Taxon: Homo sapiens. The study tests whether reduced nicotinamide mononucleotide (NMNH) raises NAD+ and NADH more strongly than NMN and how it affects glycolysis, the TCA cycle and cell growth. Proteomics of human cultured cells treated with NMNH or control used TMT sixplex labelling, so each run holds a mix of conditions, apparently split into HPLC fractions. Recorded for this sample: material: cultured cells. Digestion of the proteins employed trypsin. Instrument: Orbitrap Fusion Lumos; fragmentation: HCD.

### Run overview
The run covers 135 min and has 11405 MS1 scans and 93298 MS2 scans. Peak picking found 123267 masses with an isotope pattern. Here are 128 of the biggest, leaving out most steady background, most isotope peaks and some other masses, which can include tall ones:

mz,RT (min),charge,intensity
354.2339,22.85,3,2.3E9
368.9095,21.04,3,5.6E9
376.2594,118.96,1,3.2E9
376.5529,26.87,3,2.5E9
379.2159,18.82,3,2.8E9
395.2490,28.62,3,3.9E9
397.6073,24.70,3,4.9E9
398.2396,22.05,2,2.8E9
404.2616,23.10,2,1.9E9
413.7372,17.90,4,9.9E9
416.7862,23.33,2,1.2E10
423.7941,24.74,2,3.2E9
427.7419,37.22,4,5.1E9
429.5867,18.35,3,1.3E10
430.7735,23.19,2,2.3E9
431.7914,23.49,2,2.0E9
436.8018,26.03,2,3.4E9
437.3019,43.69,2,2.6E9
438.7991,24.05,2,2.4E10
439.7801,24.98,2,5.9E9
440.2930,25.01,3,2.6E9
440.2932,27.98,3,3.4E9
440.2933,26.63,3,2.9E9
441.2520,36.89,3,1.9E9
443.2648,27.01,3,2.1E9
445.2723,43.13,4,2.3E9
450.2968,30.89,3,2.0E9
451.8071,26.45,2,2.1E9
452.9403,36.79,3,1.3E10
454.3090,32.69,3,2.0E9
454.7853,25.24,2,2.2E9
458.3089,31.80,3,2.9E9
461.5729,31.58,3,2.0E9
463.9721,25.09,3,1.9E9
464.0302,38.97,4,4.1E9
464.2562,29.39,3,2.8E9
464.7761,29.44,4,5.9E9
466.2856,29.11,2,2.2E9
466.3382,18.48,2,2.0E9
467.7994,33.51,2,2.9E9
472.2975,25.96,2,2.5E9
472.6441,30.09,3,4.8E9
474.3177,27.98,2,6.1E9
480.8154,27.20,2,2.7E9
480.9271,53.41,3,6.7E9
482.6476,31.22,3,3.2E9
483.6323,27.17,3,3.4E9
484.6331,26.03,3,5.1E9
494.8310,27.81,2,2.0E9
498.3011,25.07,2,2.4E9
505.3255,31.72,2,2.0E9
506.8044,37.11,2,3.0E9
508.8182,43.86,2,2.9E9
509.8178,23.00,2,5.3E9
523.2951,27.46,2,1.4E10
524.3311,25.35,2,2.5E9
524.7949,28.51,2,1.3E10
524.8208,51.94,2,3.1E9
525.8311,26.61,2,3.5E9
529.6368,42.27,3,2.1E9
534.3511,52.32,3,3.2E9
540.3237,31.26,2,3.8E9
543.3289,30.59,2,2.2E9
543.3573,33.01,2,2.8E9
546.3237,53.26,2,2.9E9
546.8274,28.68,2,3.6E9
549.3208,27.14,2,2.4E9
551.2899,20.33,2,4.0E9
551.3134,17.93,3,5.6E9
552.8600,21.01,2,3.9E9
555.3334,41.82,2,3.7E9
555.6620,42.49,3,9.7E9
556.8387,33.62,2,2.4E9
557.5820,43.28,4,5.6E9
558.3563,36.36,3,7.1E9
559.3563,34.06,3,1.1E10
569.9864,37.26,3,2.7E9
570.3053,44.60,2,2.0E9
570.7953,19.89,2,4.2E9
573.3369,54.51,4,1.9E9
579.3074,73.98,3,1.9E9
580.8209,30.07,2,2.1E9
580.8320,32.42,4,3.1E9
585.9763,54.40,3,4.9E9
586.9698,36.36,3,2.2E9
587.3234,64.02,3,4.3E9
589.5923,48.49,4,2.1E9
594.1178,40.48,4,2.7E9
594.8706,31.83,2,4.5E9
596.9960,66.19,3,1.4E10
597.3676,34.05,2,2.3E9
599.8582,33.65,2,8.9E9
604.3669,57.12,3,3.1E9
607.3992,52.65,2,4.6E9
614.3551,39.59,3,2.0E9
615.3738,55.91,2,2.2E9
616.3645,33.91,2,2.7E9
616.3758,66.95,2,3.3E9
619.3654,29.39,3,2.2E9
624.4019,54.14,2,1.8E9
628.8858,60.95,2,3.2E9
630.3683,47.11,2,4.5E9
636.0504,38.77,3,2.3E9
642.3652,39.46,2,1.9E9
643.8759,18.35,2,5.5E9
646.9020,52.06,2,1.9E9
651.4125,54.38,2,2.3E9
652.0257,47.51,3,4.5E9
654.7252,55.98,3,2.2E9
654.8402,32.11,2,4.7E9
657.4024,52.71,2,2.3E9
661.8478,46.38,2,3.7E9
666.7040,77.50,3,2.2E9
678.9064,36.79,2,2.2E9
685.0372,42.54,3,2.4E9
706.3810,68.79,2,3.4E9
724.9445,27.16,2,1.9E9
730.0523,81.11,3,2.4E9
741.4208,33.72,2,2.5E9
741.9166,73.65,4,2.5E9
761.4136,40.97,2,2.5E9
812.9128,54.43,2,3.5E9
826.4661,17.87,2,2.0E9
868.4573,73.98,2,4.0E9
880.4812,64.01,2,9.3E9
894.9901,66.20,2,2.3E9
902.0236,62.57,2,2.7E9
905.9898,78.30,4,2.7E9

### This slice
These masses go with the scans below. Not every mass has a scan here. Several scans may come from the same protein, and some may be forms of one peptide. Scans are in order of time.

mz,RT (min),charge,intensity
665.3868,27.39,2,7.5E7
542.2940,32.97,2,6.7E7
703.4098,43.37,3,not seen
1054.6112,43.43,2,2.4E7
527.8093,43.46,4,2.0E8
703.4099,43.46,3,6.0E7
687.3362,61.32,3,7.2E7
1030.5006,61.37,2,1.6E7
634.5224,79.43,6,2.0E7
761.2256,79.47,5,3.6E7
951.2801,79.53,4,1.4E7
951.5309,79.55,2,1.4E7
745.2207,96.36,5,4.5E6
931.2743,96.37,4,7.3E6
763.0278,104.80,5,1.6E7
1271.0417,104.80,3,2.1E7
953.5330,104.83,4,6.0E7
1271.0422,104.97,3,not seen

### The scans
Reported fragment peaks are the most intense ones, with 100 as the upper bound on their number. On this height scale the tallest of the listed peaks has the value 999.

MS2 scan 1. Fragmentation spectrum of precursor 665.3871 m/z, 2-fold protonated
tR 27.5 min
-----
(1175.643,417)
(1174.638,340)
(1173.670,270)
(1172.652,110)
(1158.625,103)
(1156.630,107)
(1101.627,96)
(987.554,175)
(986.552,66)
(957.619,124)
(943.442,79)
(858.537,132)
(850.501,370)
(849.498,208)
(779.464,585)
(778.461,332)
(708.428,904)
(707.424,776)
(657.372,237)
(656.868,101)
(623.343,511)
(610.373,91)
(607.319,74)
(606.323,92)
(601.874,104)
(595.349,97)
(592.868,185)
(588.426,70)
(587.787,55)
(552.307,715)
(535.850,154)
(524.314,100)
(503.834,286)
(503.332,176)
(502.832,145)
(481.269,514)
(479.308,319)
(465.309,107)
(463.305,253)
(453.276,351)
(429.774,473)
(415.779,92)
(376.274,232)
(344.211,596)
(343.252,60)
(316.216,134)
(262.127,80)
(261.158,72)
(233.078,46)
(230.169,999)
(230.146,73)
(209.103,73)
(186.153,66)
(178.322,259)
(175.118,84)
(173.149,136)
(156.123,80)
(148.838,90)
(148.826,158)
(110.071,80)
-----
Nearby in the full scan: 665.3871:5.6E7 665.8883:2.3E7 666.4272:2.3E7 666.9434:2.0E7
Peptide call: [TMT6plex]-NHAAPFSK[TMT6plex], 99%
Protein: Heat shock 70 kDa protein 4 (HSPA4, P34932) (or a close relative)
Labelled peaks: [(110.071, "imm(H)"), (230.169, "cleaved tag"), (316.216, "a1+"), (344.211, "b1+"), (376.274, "y1+"), (453.276, "a2+"), (463.305, "y2+"), (481.269, "b2+"), (524.314, "a3+"), (552.307, "b3+"), (595.349, "a4+"), (610.373, "y3+"), (623.343, "b4+"), (656.868, "p-NH3++"), (707.424, "y4+"), (778.461, "y5+"), (849.498, "y6+"), (986.552, "y7+")]

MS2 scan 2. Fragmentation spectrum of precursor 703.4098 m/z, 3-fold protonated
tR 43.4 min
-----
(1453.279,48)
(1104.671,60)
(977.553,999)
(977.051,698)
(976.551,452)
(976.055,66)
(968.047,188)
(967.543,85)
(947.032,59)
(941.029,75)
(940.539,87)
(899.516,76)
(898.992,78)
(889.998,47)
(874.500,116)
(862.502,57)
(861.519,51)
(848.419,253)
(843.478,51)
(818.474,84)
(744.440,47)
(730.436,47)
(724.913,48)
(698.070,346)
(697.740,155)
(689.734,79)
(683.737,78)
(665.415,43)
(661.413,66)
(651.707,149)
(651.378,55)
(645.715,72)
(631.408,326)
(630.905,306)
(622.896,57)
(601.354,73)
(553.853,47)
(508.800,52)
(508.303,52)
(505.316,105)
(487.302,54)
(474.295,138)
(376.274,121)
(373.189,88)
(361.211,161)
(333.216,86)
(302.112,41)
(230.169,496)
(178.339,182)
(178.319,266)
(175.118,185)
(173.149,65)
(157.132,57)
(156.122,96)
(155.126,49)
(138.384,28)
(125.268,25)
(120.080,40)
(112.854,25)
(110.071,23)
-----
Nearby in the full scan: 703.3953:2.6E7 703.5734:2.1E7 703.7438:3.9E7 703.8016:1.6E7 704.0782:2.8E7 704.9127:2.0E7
Peptide call: [TMT6plex]-MIMQDK[TMT6plex]LEK[TMT6plex]ER, 95%
Protein: Heat shock 70 kDa protein 4 (HSPA4, P34932) (or a close relative)
Labelled peaks: [(175.118, "y1+"), (230.169, "cleaved tag"), (333.216, "a1+"), (361.211, "b1+"), (474.295, "b2+"), (630.905, "y6++"), (631.408, "y6++ iso1"), (651.378, "b7-NH3++"), (661.413, "y3+"), (697.740, "p-NH3+++"), (698.070, "p-NH3+++ iso1"), (848.419, "b5+"), (874.500, "y10++"), (967.543, "b10++"), (968.047, "b10++ iso1")]

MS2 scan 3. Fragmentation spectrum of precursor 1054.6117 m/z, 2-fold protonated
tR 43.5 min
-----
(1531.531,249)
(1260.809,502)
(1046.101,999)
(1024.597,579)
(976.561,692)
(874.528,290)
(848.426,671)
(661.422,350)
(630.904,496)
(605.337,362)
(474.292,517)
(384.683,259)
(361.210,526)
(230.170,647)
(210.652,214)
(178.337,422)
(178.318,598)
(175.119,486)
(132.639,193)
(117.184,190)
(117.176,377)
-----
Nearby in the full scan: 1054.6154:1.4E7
Same neutral mass as scan 2, in a different charge state and at about the same time. The peaks in common include that scan's b1+, b2+, b5+, y1+, y3+ and y6++.
Peptide call: [TMT6plex]-MIMQDK[TMT6plex]LEK[TMT6plex]ER, 99%
Protein: Heat shock 70 kDa protein 4 (HSPA4, P34932) (or a close relative)
Labelled peaks: [(175.119, "y1+"), (230.170, "cleaved tag"), (361.210, "b1+"), (474.292, "b2+"), (605.337, "b3+"), (630.904, "y6++"), (661.422, "y3+"), (848.426, "b5+"), (874.528, "y10++"), (1046.101, "p-NH3++"), (1260.809, "y6+")]

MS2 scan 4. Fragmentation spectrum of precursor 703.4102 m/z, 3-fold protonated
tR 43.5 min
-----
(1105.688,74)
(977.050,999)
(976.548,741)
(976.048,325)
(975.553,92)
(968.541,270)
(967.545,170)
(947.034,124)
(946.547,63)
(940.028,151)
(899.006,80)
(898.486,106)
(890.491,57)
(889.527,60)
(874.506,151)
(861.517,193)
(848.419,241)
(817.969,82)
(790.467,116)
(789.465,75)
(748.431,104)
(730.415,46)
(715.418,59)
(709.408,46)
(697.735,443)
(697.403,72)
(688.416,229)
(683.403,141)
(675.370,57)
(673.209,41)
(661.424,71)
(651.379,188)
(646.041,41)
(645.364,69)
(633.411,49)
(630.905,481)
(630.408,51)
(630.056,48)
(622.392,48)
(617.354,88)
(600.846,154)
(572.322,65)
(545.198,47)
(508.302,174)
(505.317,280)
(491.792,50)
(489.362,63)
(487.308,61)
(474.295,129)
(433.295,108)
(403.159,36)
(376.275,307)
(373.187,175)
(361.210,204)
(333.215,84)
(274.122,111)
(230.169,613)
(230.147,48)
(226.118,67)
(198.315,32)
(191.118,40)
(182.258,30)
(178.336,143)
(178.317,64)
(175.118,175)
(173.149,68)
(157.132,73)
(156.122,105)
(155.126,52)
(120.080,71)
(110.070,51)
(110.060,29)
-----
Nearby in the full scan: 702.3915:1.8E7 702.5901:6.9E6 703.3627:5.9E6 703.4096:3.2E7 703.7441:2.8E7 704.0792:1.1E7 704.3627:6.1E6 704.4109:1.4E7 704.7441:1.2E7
Same neutral mass as scan 3, in a different charge state and at about the same time. The peaks in common include that scan's b1+, b2+, b5+, y1+, y3+ and y6++.
Peptide call: [TMT6plex]-MIMQDK[TMT6plex]LEK[TMT6plex]ER, 99%
Protein: Heat shock 70 kDa protein 4 (HSPA4, P34932) (or a close relative)
Labelled peaks: [(175.118, "y1+"), (230.169, "cleaved tag"), (333.215, "a1+"), (361.210, "b1+"), (373.187, "int IMQ"), (474.295, "b2+"), (622.392, "y6-NH3++"), (630.905, "y6++"), (651.379, "b7-NH3++"), (661.424, "y3+"), (688.416, "y7++"), (697.403, "p-H2O+++"), (697.735, "p-NH3+++"), (715.418, "int DK[TMT6plex]LE"), (790.467, "y4+"), (817.969, "y9++"), (848.419, "b5+"), (874.506, "y10++"), (967.545, "b10++")]

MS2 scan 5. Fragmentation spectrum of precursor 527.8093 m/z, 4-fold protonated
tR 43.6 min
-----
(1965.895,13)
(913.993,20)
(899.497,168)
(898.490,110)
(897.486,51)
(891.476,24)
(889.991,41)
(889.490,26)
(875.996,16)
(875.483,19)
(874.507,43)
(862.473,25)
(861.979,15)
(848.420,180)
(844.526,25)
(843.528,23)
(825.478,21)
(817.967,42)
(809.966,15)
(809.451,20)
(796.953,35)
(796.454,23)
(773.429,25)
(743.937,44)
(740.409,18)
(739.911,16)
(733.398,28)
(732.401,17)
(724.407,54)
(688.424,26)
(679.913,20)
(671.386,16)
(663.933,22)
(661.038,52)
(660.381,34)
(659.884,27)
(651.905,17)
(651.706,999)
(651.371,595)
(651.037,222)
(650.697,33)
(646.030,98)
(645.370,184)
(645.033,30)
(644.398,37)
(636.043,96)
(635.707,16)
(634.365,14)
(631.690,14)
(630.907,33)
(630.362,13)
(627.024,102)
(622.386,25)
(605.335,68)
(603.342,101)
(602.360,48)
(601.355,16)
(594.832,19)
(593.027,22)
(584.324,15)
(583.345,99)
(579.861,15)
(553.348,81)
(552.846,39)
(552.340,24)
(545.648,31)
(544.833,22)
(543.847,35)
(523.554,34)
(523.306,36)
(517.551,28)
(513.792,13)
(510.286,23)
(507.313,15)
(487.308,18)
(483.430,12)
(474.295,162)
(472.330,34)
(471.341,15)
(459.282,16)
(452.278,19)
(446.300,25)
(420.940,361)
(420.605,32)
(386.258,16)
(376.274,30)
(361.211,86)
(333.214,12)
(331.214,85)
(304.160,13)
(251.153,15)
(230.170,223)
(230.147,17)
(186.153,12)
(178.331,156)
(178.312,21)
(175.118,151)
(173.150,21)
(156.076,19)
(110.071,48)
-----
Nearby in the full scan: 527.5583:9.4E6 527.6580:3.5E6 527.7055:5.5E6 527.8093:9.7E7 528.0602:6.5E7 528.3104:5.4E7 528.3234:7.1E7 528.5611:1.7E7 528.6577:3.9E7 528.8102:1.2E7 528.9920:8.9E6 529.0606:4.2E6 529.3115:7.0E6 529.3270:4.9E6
The same neutral mass as scan 2, at another charge and at about the same time. Shared peaks include that scan's b1+, b2+, b5+, y1+, y6++ and y10++.
Peptide call: [TMT6plex]-MIMQDK[TMT6plex]LEK[TMT6plex]ER, 99%
Protein: Heat shock 70 kDa protein 4 (HSPA4, P34932) (or a close relative)
Labelled peaks: [(175.118, "y1+"), (230.170, "cleaved tag"), (304.160, "y2+"), (331.214, "y3++"), (333.214, "a1+"), (361.211, "b1+"), (420.940, "y6+++"), (446.300, "a2+"), (452.278, "y5++"), (459.282, "y7+++"), (474.295, "b2+"), (487.308, "int EK[TMT6plex]"), (523.306, "p-H2O++++"), (523.554, "p-NH3++++"), (545.648, "y9+++"), (583.345, "y10+++"), (594.832, "b6-NH3++"), (601.355, "int QDK[TMT6plex]"), (602.360, "b9+++"), (603.342, "b6++"), (605.335, "b3+"), (622.386, "y6-NH3++"), (630.907, "y6++"), (644.398, "y3-NH3+"), (645.370, "b10+++"), (651.371, "b7-NH3++"), (659.884, "b7++"), (660.381, "b7++ iso1"), (679.913, "y7-NH3++"), (688.424, "y7++"), (724.407, "b8++"), (733.398, "b4+"), (743.937, "y8-NH3++"), (773.429, "y4-NH3+"), (809.451, "y9-NH3++"), (817.967, "y9++"), (848.420, "b5+"), (874.507, "y10++")]

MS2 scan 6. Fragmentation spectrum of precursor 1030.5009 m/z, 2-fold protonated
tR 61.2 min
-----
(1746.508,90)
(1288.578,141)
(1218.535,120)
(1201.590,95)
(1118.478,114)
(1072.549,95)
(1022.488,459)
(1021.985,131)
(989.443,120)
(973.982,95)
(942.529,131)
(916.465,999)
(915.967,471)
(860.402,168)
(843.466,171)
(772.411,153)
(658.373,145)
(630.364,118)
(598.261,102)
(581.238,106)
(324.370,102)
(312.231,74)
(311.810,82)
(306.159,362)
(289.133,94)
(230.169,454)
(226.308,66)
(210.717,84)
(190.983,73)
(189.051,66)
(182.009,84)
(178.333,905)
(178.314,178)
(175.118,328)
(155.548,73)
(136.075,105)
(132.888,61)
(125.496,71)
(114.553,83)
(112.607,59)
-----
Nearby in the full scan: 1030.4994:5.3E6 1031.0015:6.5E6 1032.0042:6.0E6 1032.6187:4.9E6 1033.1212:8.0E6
Peptide call: NDAK[TMT6plex]NAVEEYVYEMR, 99%
Protein: Heat shock 70 kDa protein 4 (HSPA4, P34932)
Labelled peaks: [(136.075, "imm(Y)"), (175.118, "y1+"), (230.169, "cleaved tag"), (289.133, "y2-NH3+"), (306.159, "y2+"), (581.238, "y4-NH3+"), (598.261, "y4+"), (658.373, "b4+"), (772.411, "b5+"), (843.466, "b6+"), (860.402, "y6+"), (915.967, "y13++"), (916.465, "y13++ iso1"), (942.529, "b7+"), (989.443, "y7+"), (1021.985, "p-NH3++"), (1118.478, "y8+"), (1288.578, "y10+")]

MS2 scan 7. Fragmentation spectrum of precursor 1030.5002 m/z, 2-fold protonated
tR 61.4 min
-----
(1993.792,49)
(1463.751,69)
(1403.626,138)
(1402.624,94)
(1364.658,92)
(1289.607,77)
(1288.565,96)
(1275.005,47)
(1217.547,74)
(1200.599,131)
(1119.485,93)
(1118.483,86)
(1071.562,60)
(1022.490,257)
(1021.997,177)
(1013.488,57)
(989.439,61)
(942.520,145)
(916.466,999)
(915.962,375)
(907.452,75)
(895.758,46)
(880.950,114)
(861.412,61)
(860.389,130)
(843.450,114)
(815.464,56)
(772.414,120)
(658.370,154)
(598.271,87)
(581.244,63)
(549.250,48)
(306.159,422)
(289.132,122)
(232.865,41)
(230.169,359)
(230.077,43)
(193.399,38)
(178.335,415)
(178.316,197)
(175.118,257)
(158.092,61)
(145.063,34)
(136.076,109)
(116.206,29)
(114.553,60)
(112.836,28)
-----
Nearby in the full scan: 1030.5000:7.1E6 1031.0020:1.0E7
The same precursor as scan 6 and at about the same time. The peaks in common include that scan's y1+, y2+, y4+, y6+, y7+, y8+, y10+ and y13++.
Peptide call: NDAK[TMT6plex]NAVEEYVYEMR, 99%
Protein: Heat shock 70 kDa protein 4 (HSPA4, P34932)
Labelled peaks: [(136.076, "imm(Y)"), (158.092, "y1-NH3+"), (175.118, "y1+"), (230.077, "b2+"), (230.169, "cleaved tag"), (289.132, "y2-NH3+"), (306.159, "y2+"), (581.244, "y4-NH3+"), (598.271, "y4+"), (658.370, "b4+"), (772.414, "b5+"), (843.450, "b6+"), (860.389, "y6+"), (907.452, "y13-NH3++"), (915.962, "y13++"), (942.520, "b7+"), (989.439, "y7+"), (1021.997, "p-NH3++"), (1022.490, "p-NH3++ iso1"), (1071.562, "b8+"), (1118.483, "y8+"), (1119.485, "y8+ iso1"), (1200.599, "b9+"), (1217.547, "y9+"), (1288.565, "y10+"), (1402.624, "y11+"), (1403.626, "y11+ iso1")]

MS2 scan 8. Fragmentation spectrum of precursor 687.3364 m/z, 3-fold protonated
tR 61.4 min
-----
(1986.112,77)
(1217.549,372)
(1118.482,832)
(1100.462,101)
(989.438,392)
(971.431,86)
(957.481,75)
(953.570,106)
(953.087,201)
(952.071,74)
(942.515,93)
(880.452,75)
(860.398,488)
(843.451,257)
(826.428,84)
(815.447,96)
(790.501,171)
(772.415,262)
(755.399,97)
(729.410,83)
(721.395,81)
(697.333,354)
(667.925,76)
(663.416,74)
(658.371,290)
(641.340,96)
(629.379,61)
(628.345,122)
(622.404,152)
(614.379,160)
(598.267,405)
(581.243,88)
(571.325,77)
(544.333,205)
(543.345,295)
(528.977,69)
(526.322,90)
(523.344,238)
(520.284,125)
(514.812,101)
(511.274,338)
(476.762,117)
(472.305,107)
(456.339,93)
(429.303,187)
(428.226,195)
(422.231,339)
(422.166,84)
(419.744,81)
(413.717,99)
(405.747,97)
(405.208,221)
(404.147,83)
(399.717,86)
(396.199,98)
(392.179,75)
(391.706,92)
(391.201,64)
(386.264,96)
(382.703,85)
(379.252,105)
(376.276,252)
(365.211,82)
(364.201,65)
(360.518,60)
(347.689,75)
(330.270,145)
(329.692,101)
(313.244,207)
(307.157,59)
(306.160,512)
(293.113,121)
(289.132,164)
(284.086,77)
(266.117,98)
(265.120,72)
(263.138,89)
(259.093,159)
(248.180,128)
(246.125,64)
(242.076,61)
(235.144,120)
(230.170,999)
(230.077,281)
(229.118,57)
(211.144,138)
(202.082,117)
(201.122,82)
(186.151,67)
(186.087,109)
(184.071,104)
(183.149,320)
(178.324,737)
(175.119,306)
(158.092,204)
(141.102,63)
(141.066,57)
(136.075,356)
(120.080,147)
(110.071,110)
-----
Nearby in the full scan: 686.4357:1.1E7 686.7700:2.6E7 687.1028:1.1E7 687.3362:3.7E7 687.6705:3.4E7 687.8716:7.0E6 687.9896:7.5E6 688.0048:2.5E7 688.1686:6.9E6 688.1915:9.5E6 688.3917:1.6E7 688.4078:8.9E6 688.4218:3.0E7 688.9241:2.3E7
The same neutral mass as scan 6, in a different charge state and at about the same time. Recurring here: scan 6's b6+, b7+, y1+, y2+, y4+, y6+, y7+ and y8+.
Peptide call: NDAK[TMT6plex]NAVEEYVYEMR, 99%
Protein: Heat shock 70 kDa protein 4 (HSPA4, P34932)
Labelled peaks: [(136.075, "imm(Y)"), (158.092, "y1-NH3+"), (175.119, "y1+"), (186.087, "int NA"), (201.122, "int VE-CO"), (202.082, "a2+"), (229.118, "int VE"), (230.077, "b2+"), (230.170, "cleaved tag"), (235.144, "int YV-CO"), (259.093, "int EE"), (263.138, "int YV"), (265.120, "int EY-CO"), (284.086, "b3-NH3+"), (289.132, "y2-NH3+"), (293.113, "int EY"), (306.160, "y2+"), (329.692, "b4++"), (392.179, "int EYV"), (413.717, "b6-NH3++"), (422.231, "b6++"), (429.303, "int AK[TMT6plex]"), (472.305, "int K[TMT6plex]N"), (543.345, "int AK[TMT6plex]N"), (544.333, "int DAK[TMT6plex]"), (581.243, "y4-NH3+"), (598.267, "y4+"), (614.379, "int AK[TMT6plex]NA"), (641.340, "b4-NH3+"), (658.371, "b4+"), (697.333, "y5+"), (772.415, "b5+"), (826.428, "b6-NH3+"), (843.451, "b6+"), (860.398, "y6+"), (880.452, "y12++"), (942.515, "b7+"), (971.431, "y7-H2O+"), (989.438, "y7+"), (1100.462, "y8-H2O+"), (1118.482, "y8+"), (1217.549, "y9+")]

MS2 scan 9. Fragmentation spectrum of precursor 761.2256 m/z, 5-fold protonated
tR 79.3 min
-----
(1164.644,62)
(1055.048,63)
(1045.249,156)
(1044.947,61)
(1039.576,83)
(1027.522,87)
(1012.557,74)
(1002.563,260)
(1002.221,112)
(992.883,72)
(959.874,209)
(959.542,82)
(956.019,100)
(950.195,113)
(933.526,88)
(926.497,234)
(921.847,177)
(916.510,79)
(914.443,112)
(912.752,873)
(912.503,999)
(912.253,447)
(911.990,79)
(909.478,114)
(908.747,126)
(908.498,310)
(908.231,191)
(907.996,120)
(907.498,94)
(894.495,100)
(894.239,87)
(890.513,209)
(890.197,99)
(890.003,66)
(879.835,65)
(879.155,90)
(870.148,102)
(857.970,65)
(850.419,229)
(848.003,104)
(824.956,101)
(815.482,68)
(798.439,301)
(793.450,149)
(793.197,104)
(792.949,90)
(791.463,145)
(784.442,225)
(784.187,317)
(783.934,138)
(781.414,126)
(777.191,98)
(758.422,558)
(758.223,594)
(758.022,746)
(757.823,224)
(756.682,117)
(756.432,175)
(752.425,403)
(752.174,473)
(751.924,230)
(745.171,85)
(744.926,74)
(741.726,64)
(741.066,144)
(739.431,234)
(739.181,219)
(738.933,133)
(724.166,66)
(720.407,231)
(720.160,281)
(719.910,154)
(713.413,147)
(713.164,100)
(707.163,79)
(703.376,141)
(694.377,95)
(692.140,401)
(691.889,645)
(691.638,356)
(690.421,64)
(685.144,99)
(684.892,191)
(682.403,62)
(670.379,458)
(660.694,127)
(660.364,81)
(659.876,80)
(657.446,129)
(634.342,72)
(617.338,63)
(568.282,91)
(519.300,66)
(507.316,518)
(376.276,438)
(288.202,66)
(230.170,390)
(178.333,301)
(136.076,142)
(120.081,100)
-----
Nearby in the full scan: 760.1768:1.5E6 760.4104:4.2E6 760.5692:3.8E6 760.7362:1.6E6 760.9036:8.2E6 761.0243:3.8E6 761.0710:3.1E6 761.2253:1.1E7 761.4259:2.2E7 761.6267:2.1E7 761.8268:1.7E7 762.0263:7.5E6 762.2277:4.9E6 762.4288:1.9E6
Peptide call: [TMT6plex]-FQESEERPK[TMT6plex]LFEELGK[TMT6plex]QIQQYMK[TMT6plex], 99%
Protein: Heat shock 70 kDa protein 4 (HSPA4, P34932)
Labelled peaks: [(120.081, "imm(F)"), (136.076, "imm(Y)"), (230.170, "cleaved tag"), (376.276, "y1+"), (507.316, "y2+"), (568.282, "b7++"), (617.338, "b11+++"), (634.342, "b3+"), (660.364, "b12+++"), (660.694, "b12+++ iso1"), (670.379, "y3+"), (703.376, "b13+++"), (741.066, "b14+++"), (757.823, "p-NH3^5"), (758.022, "p-NH3^5 iso1"), (758.223, "p-NH3^5 iso2"), (758.422, "p-NH3^5 iso3"), (781.414, "y4-NH3+"), (791.463, "y9++"), (798.439, "y4+"), (848.003, "y10++"), (850.419, "b5+"), (879.155, "b16+++"), (909.478, "y5-NH3+"), (916.510, "b11-H2O++"), (921.847, "b17+++"), (926.497, "y5+"), (959.542, "b18+++"), (959.874, "b18+++ iso1"), (1002.221, "b19+++"), (1002.563, "b19+++ iso1"), (1039.576, "y6+")]

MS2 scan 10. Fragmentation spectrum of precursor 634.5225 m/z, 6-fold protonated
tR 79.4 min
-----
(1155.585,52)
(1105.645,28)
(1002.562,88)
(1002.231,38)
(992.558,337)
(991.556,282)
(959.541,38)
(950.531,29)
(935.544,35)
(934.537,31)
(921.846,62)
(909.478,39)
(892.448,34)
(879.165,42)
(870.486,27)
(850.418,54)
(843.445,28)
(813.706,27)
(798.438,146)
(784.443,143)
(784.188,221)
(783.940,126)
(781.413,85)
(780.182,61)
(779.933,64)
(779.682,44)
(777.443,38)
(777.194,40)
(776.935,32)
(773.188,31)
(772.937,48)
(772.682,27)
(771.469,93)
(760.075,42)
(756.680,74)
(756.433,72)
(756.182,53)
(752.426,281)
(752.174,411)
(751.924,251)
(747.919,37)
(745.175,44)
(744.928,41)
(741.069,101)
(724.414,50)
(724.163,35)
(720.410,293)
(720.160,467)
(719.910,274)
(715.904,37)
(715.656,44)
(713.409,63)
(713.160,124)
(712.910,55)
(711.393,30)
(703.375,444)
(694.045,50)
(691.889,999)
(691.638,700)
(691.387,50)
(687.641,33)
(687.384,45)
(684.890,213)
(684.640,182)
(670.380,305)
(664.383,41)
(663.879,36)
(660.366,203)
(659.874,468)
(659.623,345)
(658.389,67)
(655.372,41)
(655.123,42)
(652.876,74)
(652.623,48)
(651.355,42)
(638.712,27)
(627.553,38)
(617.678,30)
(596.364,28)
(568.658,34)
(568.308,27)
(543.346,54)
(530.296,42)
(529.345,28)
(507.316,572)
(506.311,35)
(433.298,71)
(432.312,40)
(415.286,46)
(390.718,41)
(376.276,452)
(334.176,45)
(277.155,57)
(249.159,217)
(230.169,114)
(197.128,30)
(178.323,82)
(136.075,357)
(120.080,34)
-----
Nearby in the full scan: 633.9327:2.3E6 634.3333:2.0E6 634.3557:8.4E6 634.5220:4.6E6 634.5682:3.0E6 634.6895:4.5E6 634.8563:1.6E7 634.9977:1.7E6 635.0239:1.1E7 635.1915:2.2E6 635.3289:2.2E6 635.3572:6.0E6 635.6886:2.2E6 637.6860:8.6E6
The same neutral mass as scan 9, in a different charge state and at about the same time. The peaks in common include scan 9's b16+++, b17+++, b18+++, b19+++, y1+, y2+, y3+ and y4+.
Peptide call: [TMT6plex]-FQESEERPK[TMT6plex]LFEELGK[TMT6plex]QIQQYMK[TMT6plex], 99%
Protein: Heat shock 70 kDa protein 4 (HSPA4, P34932)
Labelled peaks: [(120.080, "imm(F)"), (136.075, "imm(Y)"), (230.169, "cleaved tag"), (376.276, "y1+"), (507.316, "y2+"), (543.346, "int GK[TMT6plex]Q"), (660.366, "b12+++"), (670.380, "y3+"), (703.375, "b13+++"), (741.069, "b14+++"), (760.075, "b15+++"), (781.413, "y4-NH3+"), (798.438, "y4+"), (850.418, "b5+"), (879.165, "b16+++"), (909.478, "y5-NH3+"), (921.846, "b17+++"), (959.541, "b18+++"), (1002.231, "b19+++"), (1002.562, "b19+++ iso1")]

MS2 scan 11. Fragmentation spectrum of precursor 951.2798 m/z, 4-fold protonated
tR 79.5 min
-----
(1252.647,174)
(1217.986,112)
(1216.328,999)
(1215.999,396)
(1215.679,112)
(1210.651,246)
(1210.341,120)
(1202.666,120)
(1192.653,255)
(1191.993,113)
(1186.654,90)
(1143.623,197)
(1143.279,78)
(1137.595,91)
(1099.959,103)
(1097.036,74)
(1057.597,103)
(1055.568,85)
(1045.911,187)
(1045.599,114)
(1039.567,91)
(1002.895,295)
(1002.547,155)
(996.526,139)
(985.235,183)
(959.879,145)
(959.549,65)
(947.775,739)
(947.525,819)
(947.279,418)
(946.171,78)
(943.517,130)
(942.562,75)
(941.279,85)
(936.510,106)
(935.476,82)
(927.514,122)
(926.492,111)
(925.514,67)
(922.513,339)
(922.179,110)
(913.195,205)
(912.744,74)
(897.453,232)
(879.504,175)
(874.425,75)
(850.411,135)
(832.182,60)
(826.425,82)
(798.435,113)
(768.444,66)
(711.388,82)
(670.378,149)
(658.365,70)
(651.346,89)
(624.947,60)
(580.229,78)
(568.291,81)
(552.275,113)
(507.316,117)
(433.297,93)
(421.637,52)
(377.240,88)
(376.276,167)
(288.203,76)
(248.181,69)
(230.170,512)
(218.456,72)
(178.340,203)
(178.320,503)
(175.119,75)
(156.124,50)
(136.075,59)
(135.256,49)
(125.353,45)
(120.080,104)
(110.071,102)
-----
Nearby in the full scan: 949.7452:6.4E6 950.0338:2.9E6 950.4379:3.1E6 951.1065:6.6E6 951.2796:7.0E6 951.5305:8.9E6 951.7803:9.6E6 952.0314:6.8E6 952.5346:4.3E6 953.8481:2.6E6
Same neutral mass as scan 10, at another charge and at about the same time. Shared peaks include that scan's b5+, b18+++, y1+, y2+, y3+ and y4+.
Peptide call: [TMT6plex]-FQESEERPK[TMT6plex]LFEELGK[TMT6plex]QIQQYMK[TMT6plex], 90%
Protein: Heat shock 70 kDa protein 4 (HSPA4, P34932)
Labelled peaks: [(120.080, "imm(F)"), (136.075, "imm(Y)"), (230.170, "cleaved tag"), (376.276, "y1+"), (377.240, "b1+"), (507.316, "y2+"), (568.291, "b7++"), (670.378, "y3+"), (798.435, "y4+"), (850.411, "b5+"), (925.514, "b11++"), (926.492, "y5+"), (959.549, "b18+++"), (959.879, "b18+++ iso1"), (1039.567, "y6+"), (1099.959, "y21+++")]

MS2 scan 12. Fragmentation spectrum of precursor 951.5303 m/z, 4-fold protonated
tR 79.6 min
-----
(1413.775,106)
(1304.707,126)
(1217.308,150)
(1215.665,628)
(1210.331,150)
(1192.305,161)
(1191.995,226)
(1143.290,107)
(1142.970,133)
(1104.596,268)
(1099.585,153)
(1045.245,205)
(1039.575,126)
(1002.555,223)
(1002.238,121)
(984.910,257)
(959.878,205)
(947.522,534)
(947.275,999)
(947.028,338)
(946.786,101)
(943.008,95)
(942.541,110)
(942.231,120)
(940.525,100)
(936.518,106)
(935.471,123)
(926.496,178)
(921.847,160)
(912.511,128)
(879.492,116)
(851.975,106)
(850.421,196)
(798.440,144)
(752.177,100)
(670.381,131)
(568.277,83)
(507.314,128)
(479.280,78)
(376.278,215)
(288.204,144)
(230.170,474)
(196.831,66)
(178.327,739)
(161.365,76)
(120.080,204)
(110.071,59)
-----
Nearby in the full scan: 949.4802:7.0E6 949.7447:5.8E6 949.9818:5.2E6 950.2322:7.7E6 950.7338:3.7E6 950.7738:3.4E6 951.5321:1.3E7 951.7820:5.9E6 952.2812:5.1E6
Peptide call: [TMT6plex]-FQESEERPK[TMT6plex]LFEELGK[TMT6plex]QIQQYMK[TMT6plex] at M+1, 90%
Protein: Heat shock 70 kDa protein 4 (HSPA4, P34932)
Labelled peaks: [(120.080, "imm(F)"), (230.170, "cleaved tag"), (376.278, "y1+"), (507.314, "y2+"), (568.277, "b7++"), (670.381, "y3+"), (798.440, "y4+"), (850.421, "b5+"), (851.975, "b10++"), (912.511, "y11++"), (921.847, "b17+++"), (926.496, "y5+"), (946.786, "p-H2O++++"), (947.028, "p-NH3++++"), (947.275, "p-NH3++++ iso1"), (947.522, "p-NH3++++ iso2"), (984.910, "y18+++"), (1002.238, "b19+++"), (1039.575, "y6+"), (1142.970, "b22+++")]

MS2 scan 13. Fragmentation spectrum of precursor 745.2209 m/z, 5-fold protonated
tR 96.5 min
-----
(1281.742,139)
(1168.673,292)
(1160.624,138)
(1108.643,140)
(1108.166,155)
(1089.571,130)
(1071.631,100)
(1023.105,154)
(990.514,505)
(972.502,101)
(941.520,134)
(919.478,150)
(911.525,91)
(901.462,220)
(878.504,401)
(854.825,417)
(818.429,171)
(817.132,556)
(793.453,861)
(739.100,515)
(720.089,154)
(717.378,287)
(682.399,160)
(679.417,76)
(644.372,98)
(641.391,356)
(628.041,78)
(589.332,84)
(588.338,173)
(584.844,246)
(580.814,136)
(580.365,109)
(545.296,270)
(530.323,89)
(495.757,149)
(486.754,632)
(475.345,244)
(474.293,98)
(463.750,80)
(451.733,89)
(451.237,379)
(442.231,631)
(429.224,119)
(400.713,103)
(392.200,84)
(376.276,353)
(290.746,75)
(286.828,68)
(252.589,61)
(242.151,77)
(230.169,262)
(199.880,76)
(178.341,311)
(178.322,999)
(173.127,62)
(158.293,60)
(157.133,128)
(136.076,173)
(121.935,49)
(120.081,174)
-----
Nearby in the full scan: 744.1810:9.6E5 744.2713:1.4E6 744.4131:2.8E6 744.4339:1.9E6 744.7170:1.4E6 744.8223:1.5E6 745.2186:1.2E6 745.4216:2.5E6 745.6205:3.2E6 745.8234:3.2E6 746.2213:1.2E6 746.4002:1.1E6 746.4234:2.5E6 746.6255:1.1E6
Peptide call: [TMT6plex]-LMNETTAVALAYGIYK[TMT6plex]QDLPALEEK[TMT6plex]PR, 99%
Protein: Heat shock 70 kDa protein 4 (HSPA4, P34932)
Labelled peaks: [(136.076, "imm(Y)"), (230.169, "cleaved tag"), (242.151, "int AVA"), (474.293, "b2+"), (584.844, "y8++"), (588.338, "b3+"), (628.041, "y12+++"), (641.391, "y9++"), (682.399, "y13+++"), (717.378, "b4+"), (720.089, "y14+++"), (739.100, "y15+++"), (793.453, "y16+++"), (817.132, "y17+++"), (818.429, "b5+"), (854.825, "y18+++"), (878.504, "y19+++"), (901.462, "b6-H2O+"), (911.525, "y20+++"), (919.478, "b6+"), (972.502, "b7-H2O+"), (990.514, "b7+"), (1023.105, "y13++"), (1071.631, "y7+"), (1089.571, "b8+"), (1160.624, "b9+"), (1168.673, "y8+"), (1281.742, "y18++")]

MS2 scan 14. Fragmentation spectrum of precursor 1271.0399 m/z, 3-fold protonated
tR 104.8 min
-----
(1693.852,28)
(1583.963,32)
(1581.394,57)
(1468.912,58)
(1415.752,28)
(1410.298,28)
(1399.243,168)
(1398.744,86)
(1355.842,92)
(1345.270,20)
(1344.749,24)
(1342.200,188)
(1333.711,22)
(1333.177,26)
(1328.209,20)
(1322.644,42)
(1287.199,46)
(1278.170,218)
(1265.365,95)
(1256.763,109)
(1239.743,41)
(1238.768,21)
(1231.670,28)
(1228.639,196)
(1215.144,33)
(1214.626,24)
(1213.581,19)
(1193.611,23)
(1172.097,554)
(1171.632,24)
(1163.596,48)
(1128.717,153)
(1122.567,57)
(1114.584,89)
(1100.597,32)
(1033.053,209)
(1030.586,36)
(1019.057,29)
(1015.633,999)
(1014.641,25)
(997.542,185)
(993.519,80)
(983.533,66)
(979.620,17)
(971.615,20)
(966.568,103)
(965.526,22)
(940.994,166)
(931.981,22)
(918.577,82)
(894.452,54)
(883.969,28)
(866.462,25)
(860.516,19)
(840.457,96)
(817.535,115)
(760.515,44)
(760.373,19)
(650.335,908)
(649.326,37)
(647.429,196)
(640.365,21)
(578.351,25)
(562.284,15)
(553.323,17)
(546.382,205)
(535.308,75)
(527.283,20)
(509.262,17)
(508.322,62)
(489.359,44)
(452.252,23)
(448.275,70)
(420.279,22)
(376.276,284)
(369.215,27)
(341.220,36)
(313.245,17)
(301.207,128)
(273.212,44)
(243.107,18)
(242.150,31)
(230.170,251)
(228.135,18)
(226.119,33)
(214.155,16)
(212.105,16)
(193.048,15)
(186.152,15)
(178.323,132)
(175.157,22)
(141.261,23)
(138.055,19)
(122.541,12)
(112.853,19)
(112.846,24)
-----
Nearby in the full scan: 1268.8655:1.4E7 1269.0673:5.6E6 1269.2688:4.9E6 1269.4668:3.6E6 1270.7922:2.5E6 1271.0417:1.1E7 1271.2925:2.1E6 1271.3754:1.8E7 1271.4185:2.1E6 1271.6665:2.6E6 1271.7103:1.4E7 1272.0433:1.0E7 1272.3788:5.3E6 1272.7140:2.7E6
Peptide call: [TMT6plex]-AFSDPFVEAEK[TMT6plex]SNLAYDIVQLPTGLTGIK[TMT6plex], 99%
Protein: Heat shock 70 kDa protein 4 (HSPA4, P34932)
Labelled peaks: [(214.155, "int QL-CO"), (228.135, "int NL"), (230.170, "cleaved tag"), (242.150, "int QL"), (273.212, "a1+"), (301.207, "b1+"), (341.220, "int IVQ"), (369.215, "int LPTG"), (376.276, "y1+"), (420.279, "a2+"), (448.275, "b2+"), (489.359, "y2+"), (508.322, "y8++"), (527.283, "int PTGLTG"), (535.308, "b3+"), (546.382, "y3+"), (647.429, "y4+"), (650.335, "b4+"), (760.515, "y5+"), (817.535, "y6+"), (840.457, "b11++"), (866.462, "a6+"), (883.969, "b12++"), (894.452, "b6+"), (918.577, "y7+"), (931.981, "b13-H2O++"), (940.994, "b13++"), (965.526, "a7+"), (993.519, "b7+"), (997.542, "b14++"), (1015.633, "y8+"), (1033.053, "b15++"), (1114.584, "b16++"), (1122.567, "b8+"), (1128.717, "y9+"), (1163.596, "b17-NH3++"), (1172.097, "b17++"), (1193.611, "b9+"), (1228.639, "b18++"), (1238.768, "y10-H2O+"), (1239.743, "y10-NH3+"), (1256.763, "y10+"), (1265.365, "p-NH3+++"), (1278.170, "b19++"), (1322.644, "b10+"), (1342.200, "b20++"), (1345.270, "y21++"), (1355.842, "y11+"), (1398.744, "b21++"), (1399.243, "b21++ iso1"), (1581.394, "y25++"), (1583.963, "y13+")]

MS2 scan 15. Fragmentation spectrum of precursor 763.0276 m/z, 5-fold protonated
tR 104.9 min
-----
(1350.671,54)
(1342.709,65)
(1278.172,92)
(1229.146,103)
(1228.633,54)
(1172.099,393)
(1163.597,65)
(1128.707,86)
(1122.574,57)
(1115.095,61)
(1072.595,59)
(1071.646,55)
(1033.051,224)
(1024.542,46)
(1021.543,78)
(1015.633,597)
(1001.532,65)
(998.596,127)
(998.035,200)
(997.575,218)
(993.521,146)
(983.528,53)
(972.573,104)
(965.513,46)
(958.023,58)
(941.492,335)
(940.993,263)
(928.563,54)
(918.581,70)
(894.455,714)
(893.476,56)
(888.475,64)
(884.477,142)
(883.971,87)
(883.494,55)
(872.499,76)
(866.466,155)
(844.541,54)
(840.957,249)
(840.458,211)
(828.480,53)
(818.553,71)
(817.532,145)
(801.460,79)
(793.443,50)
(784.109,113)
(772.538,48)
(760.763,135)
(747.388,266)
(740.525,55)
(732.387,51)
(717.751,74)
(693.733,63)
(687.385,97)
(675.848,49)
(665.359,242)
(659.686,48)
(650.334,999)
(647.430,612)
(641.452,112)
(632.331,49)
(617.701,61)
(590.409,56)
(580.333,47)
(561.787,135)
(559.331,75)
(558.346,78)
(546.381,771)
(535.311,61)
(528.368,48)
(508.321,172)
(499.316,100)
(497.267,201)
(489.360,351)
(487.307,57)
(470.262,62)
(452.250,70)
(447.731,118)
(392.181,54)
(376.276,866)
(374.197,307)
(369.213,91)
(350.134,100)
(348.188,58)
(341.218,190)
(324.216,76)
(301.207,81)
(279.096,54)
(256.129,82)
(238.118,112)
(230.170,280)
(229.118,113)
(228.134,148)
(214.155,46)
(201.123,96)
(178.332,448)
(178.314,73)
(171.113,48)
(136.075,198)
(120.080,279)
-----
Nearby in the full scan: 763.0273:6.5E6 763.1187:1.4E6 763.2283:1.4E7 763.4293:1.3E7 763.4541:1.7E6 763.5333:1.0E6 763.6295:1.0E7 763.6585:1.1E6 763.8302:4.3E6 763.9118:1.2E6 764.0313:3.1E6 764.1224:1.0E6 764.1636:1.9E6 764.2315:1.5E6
The same neutral mass as scan 14, at another charge and at about the same time. Recurring here: that scan's y2+, y3+, y4+, y6+, y7+, y8+, y8++ and y9+.
Peptide call: [TMT6plex]-AFSDPFVEAEK[TMT6plex]SNLAYDIVQLPTGLTGIK[TMT6plex], 99%
Protein: Heat shock 70 kDa protein 4 (HSPA4, P34932)
Labelled peaks: [(120.080, "imm(F)"), (136.075, "imm(Y)"), (171.113, "int GL"), (201.123, "int VE-CO"), (228.134, "int NL"), (229.118, "int VE"), (230.170, "cleaved tag"), (238.118, "int PTG-H2O"), (256.129, "int PTG"), (279.096, "int YD"), (301.207, "b1+"), (324.216, "y4++"), (341.218, "int IVQ"), (350.134, "int FSD"), (369.213, "int LPTG"), (376.276, "y1+"), (392.181, "int YDI"), (470.262, "int PTGLT"), (487.307, "int EK[TMT6plex]"), (489.360, "y2+"), (499.316, "y8-H2O++"), (508.321, "y8++"), (528.368, "y3-H2O+"), (535.311, "b3+"), (546.381, "y3+"), (558.346, "int AEK[TMT6plex]"), (632.331, "b4-H2O+"), (647.430, "y4+"), (650.334, "b4+"), (687.385, "int EAEK[TMT6plex]"), (747.388, "b5+"), (817.532, "y6+"), (840.458, "b11++"), (840.957, "b11++ iso1"), (866.466, "a6+"), (883.971, "b12++"), (884.477, "b12++ iso1"), (894.455, "b6+"), (918.581, "y7+"), (940.993, "b13++"), (941.492, "b13++ iso1"), (993.521, "b7+"), (1015.633, "y8+"), (1024.542, "b15-NH3++"), (1033.051, "b15++"), (1122.574, "b8+"), (1128.707, "y9+"), (1163.597, "b17-NH3++"), (1172.099, "b17++"), (1228.633, "b18++"), (1278.172, "b19++")]

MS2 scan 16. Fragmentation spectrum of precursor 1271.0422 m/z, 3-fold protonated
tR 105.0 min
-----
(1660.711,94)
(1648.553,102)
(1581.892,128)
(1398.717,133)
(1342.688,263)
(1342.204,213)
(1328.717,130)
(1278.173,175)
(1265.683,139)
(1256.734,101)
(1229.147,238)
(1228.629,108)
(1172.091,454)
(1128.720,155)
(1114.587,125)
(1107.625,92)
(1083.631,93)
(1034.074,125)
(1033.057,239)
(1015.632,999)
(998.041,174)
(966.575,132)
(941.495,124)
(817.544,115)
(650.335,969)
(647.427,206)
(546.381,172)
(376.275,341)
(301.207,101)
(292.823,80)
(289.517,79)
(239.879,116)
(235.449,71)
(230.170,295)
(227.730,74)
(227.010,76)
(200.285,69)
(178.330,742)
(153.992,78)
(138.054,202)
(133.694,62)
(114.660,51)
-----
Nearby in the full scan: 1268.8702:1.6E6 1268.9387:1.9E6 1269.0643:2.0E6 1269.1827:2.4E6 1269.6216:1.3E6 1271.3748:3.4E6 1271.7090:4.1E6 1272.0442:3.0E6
The same neutral mass as scan 15, at another charge and at about the same time. The peaks in common include scan 15's b17++, b18++, b19++, y1+, y3+, y4+, y8+ and y9+.
Peptide call: [TMT6plex]-AFSDPFVEAEK[TMT6plex]SNLAYDIVQLPTGLTGIK[TMT6plex], 90%
Protein: Heat shock 70 kDa protein 4 (HSPA4, P34932)
Labelled peaks: [(230.170, "cleaved tag"), (301.207, "b1+"), (376.275, "y1+"), (546.381, "y3+"), (647.427, "y4+"), (650.335, "b4+"), (1015.632, "y8+"), (1033.057, "b15++"), (1114.587, "b16++"), (1128.720, "y9+"), (1172.091, "b17++"), (1228.629, "b18++"), (1278.173, "b19++"), (1342.204, "b20++")]

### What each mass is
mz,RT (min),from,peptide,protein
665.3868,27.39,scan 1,[TMT6plex]-NHAAPFSK[TMT6plex],HSPA4 (or a close relative)
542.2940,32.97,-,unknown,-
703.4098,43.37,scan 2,[TMT6plex]-MIMQDK[TMT6plex]LEK[TMT6plex]ER,HSPA4 (or a close relative)
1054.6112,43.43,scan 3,[TMT6plex]-MIMQDK[TMT6plex]LEK[TMT6plex]ER,HSPA4 (or a close relative)
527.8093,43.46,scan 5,[TMT6plex]-MIMQDK[TMT6plex]LEK[TMT6plex]ER,HSPA4 (or a close relative)
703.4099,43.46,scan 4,[TMT6plex]-MIMQDK[TMT6plex]LEK[TMT6plex]ER,HSPA4 (or a close relative)
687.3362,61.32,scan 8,NDAK[TMT6plex]NAVEEYVYEMR,HSPA4
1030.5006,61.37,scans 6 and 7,NDAK[TMT6plex]NAVEEYVYEMR,HSPA4
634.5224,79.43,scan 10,[TMT6plex]-FQESEERPK[TMT6plex]LFEELGK[TMT6plex]QIQQYMK[TMT6plex],HSPA4
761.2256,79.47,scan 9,[TMT6plex]-FQESEERPK[TMT6plex]LFEELGK[TMT6plex]QIQQYMK[TMT6plex],HSPA4
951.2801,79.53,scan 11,[TMT6plex]-FQESEERPK[TMT6plex]LFEELGK[TMT6plex]QIQQYMK[TMT6plex],HSPA4
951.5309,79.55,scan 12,[TMT6plex]-FQESEERPK[TMT6plex]LFEELGK[TMT6plex]QIQQYMK[TMT6plex] at M+1,HSPA4
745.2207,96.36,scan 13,[TMT6plex]-LMNETTAVALAYGIYK[TMT6plex]QDLPALEEK[TMT6plex]PR,HSPA4
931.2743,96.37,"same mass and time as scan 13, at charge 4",[TMT6plex]-LMNETTAVALAYGIYK[TMT6plex]QDLPALEEK[TMT6plex]PR,HSPA4
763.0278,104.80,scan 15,[TMT6plex]-AFSDPFVEAEK[TMT6plex]SNLAYDIVQLPTGLTGIK[TMT6plex],HSPA4
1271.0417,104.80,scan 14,[TMT6plex]-AFSDPFVEAEK[TMT6plex]SNLAYDIVQLPTGLTGIK[TMT6plex],HSPA4
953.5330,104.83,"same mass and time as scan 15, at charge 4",[TMT6plex]-AFSDPFVEAEK[TMT6plex]SNLAYDIVQLPTGLTGIK[TMT6plex],HSPA4
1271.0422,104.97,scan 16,[TMT6plex]-AFSDPFVEAEK[TMT6plex]SNLAYDIVQLPTGLTGIK[TMT6plex],HSPA4

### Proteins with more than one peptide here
- Scans 1, 2, 3, 4, 5, 6, 7, 8, 9, 10, 11, 12, 13, 14, 15 and 16: 6 peptides of Heat shock 70 kDa protein 4 (HSPA4, P34932). These scans cover residues 74-102, 170-196, 423-430, 604-629 and 689-711 of its 840 residues. 2 of the peptides could also come from a close relative.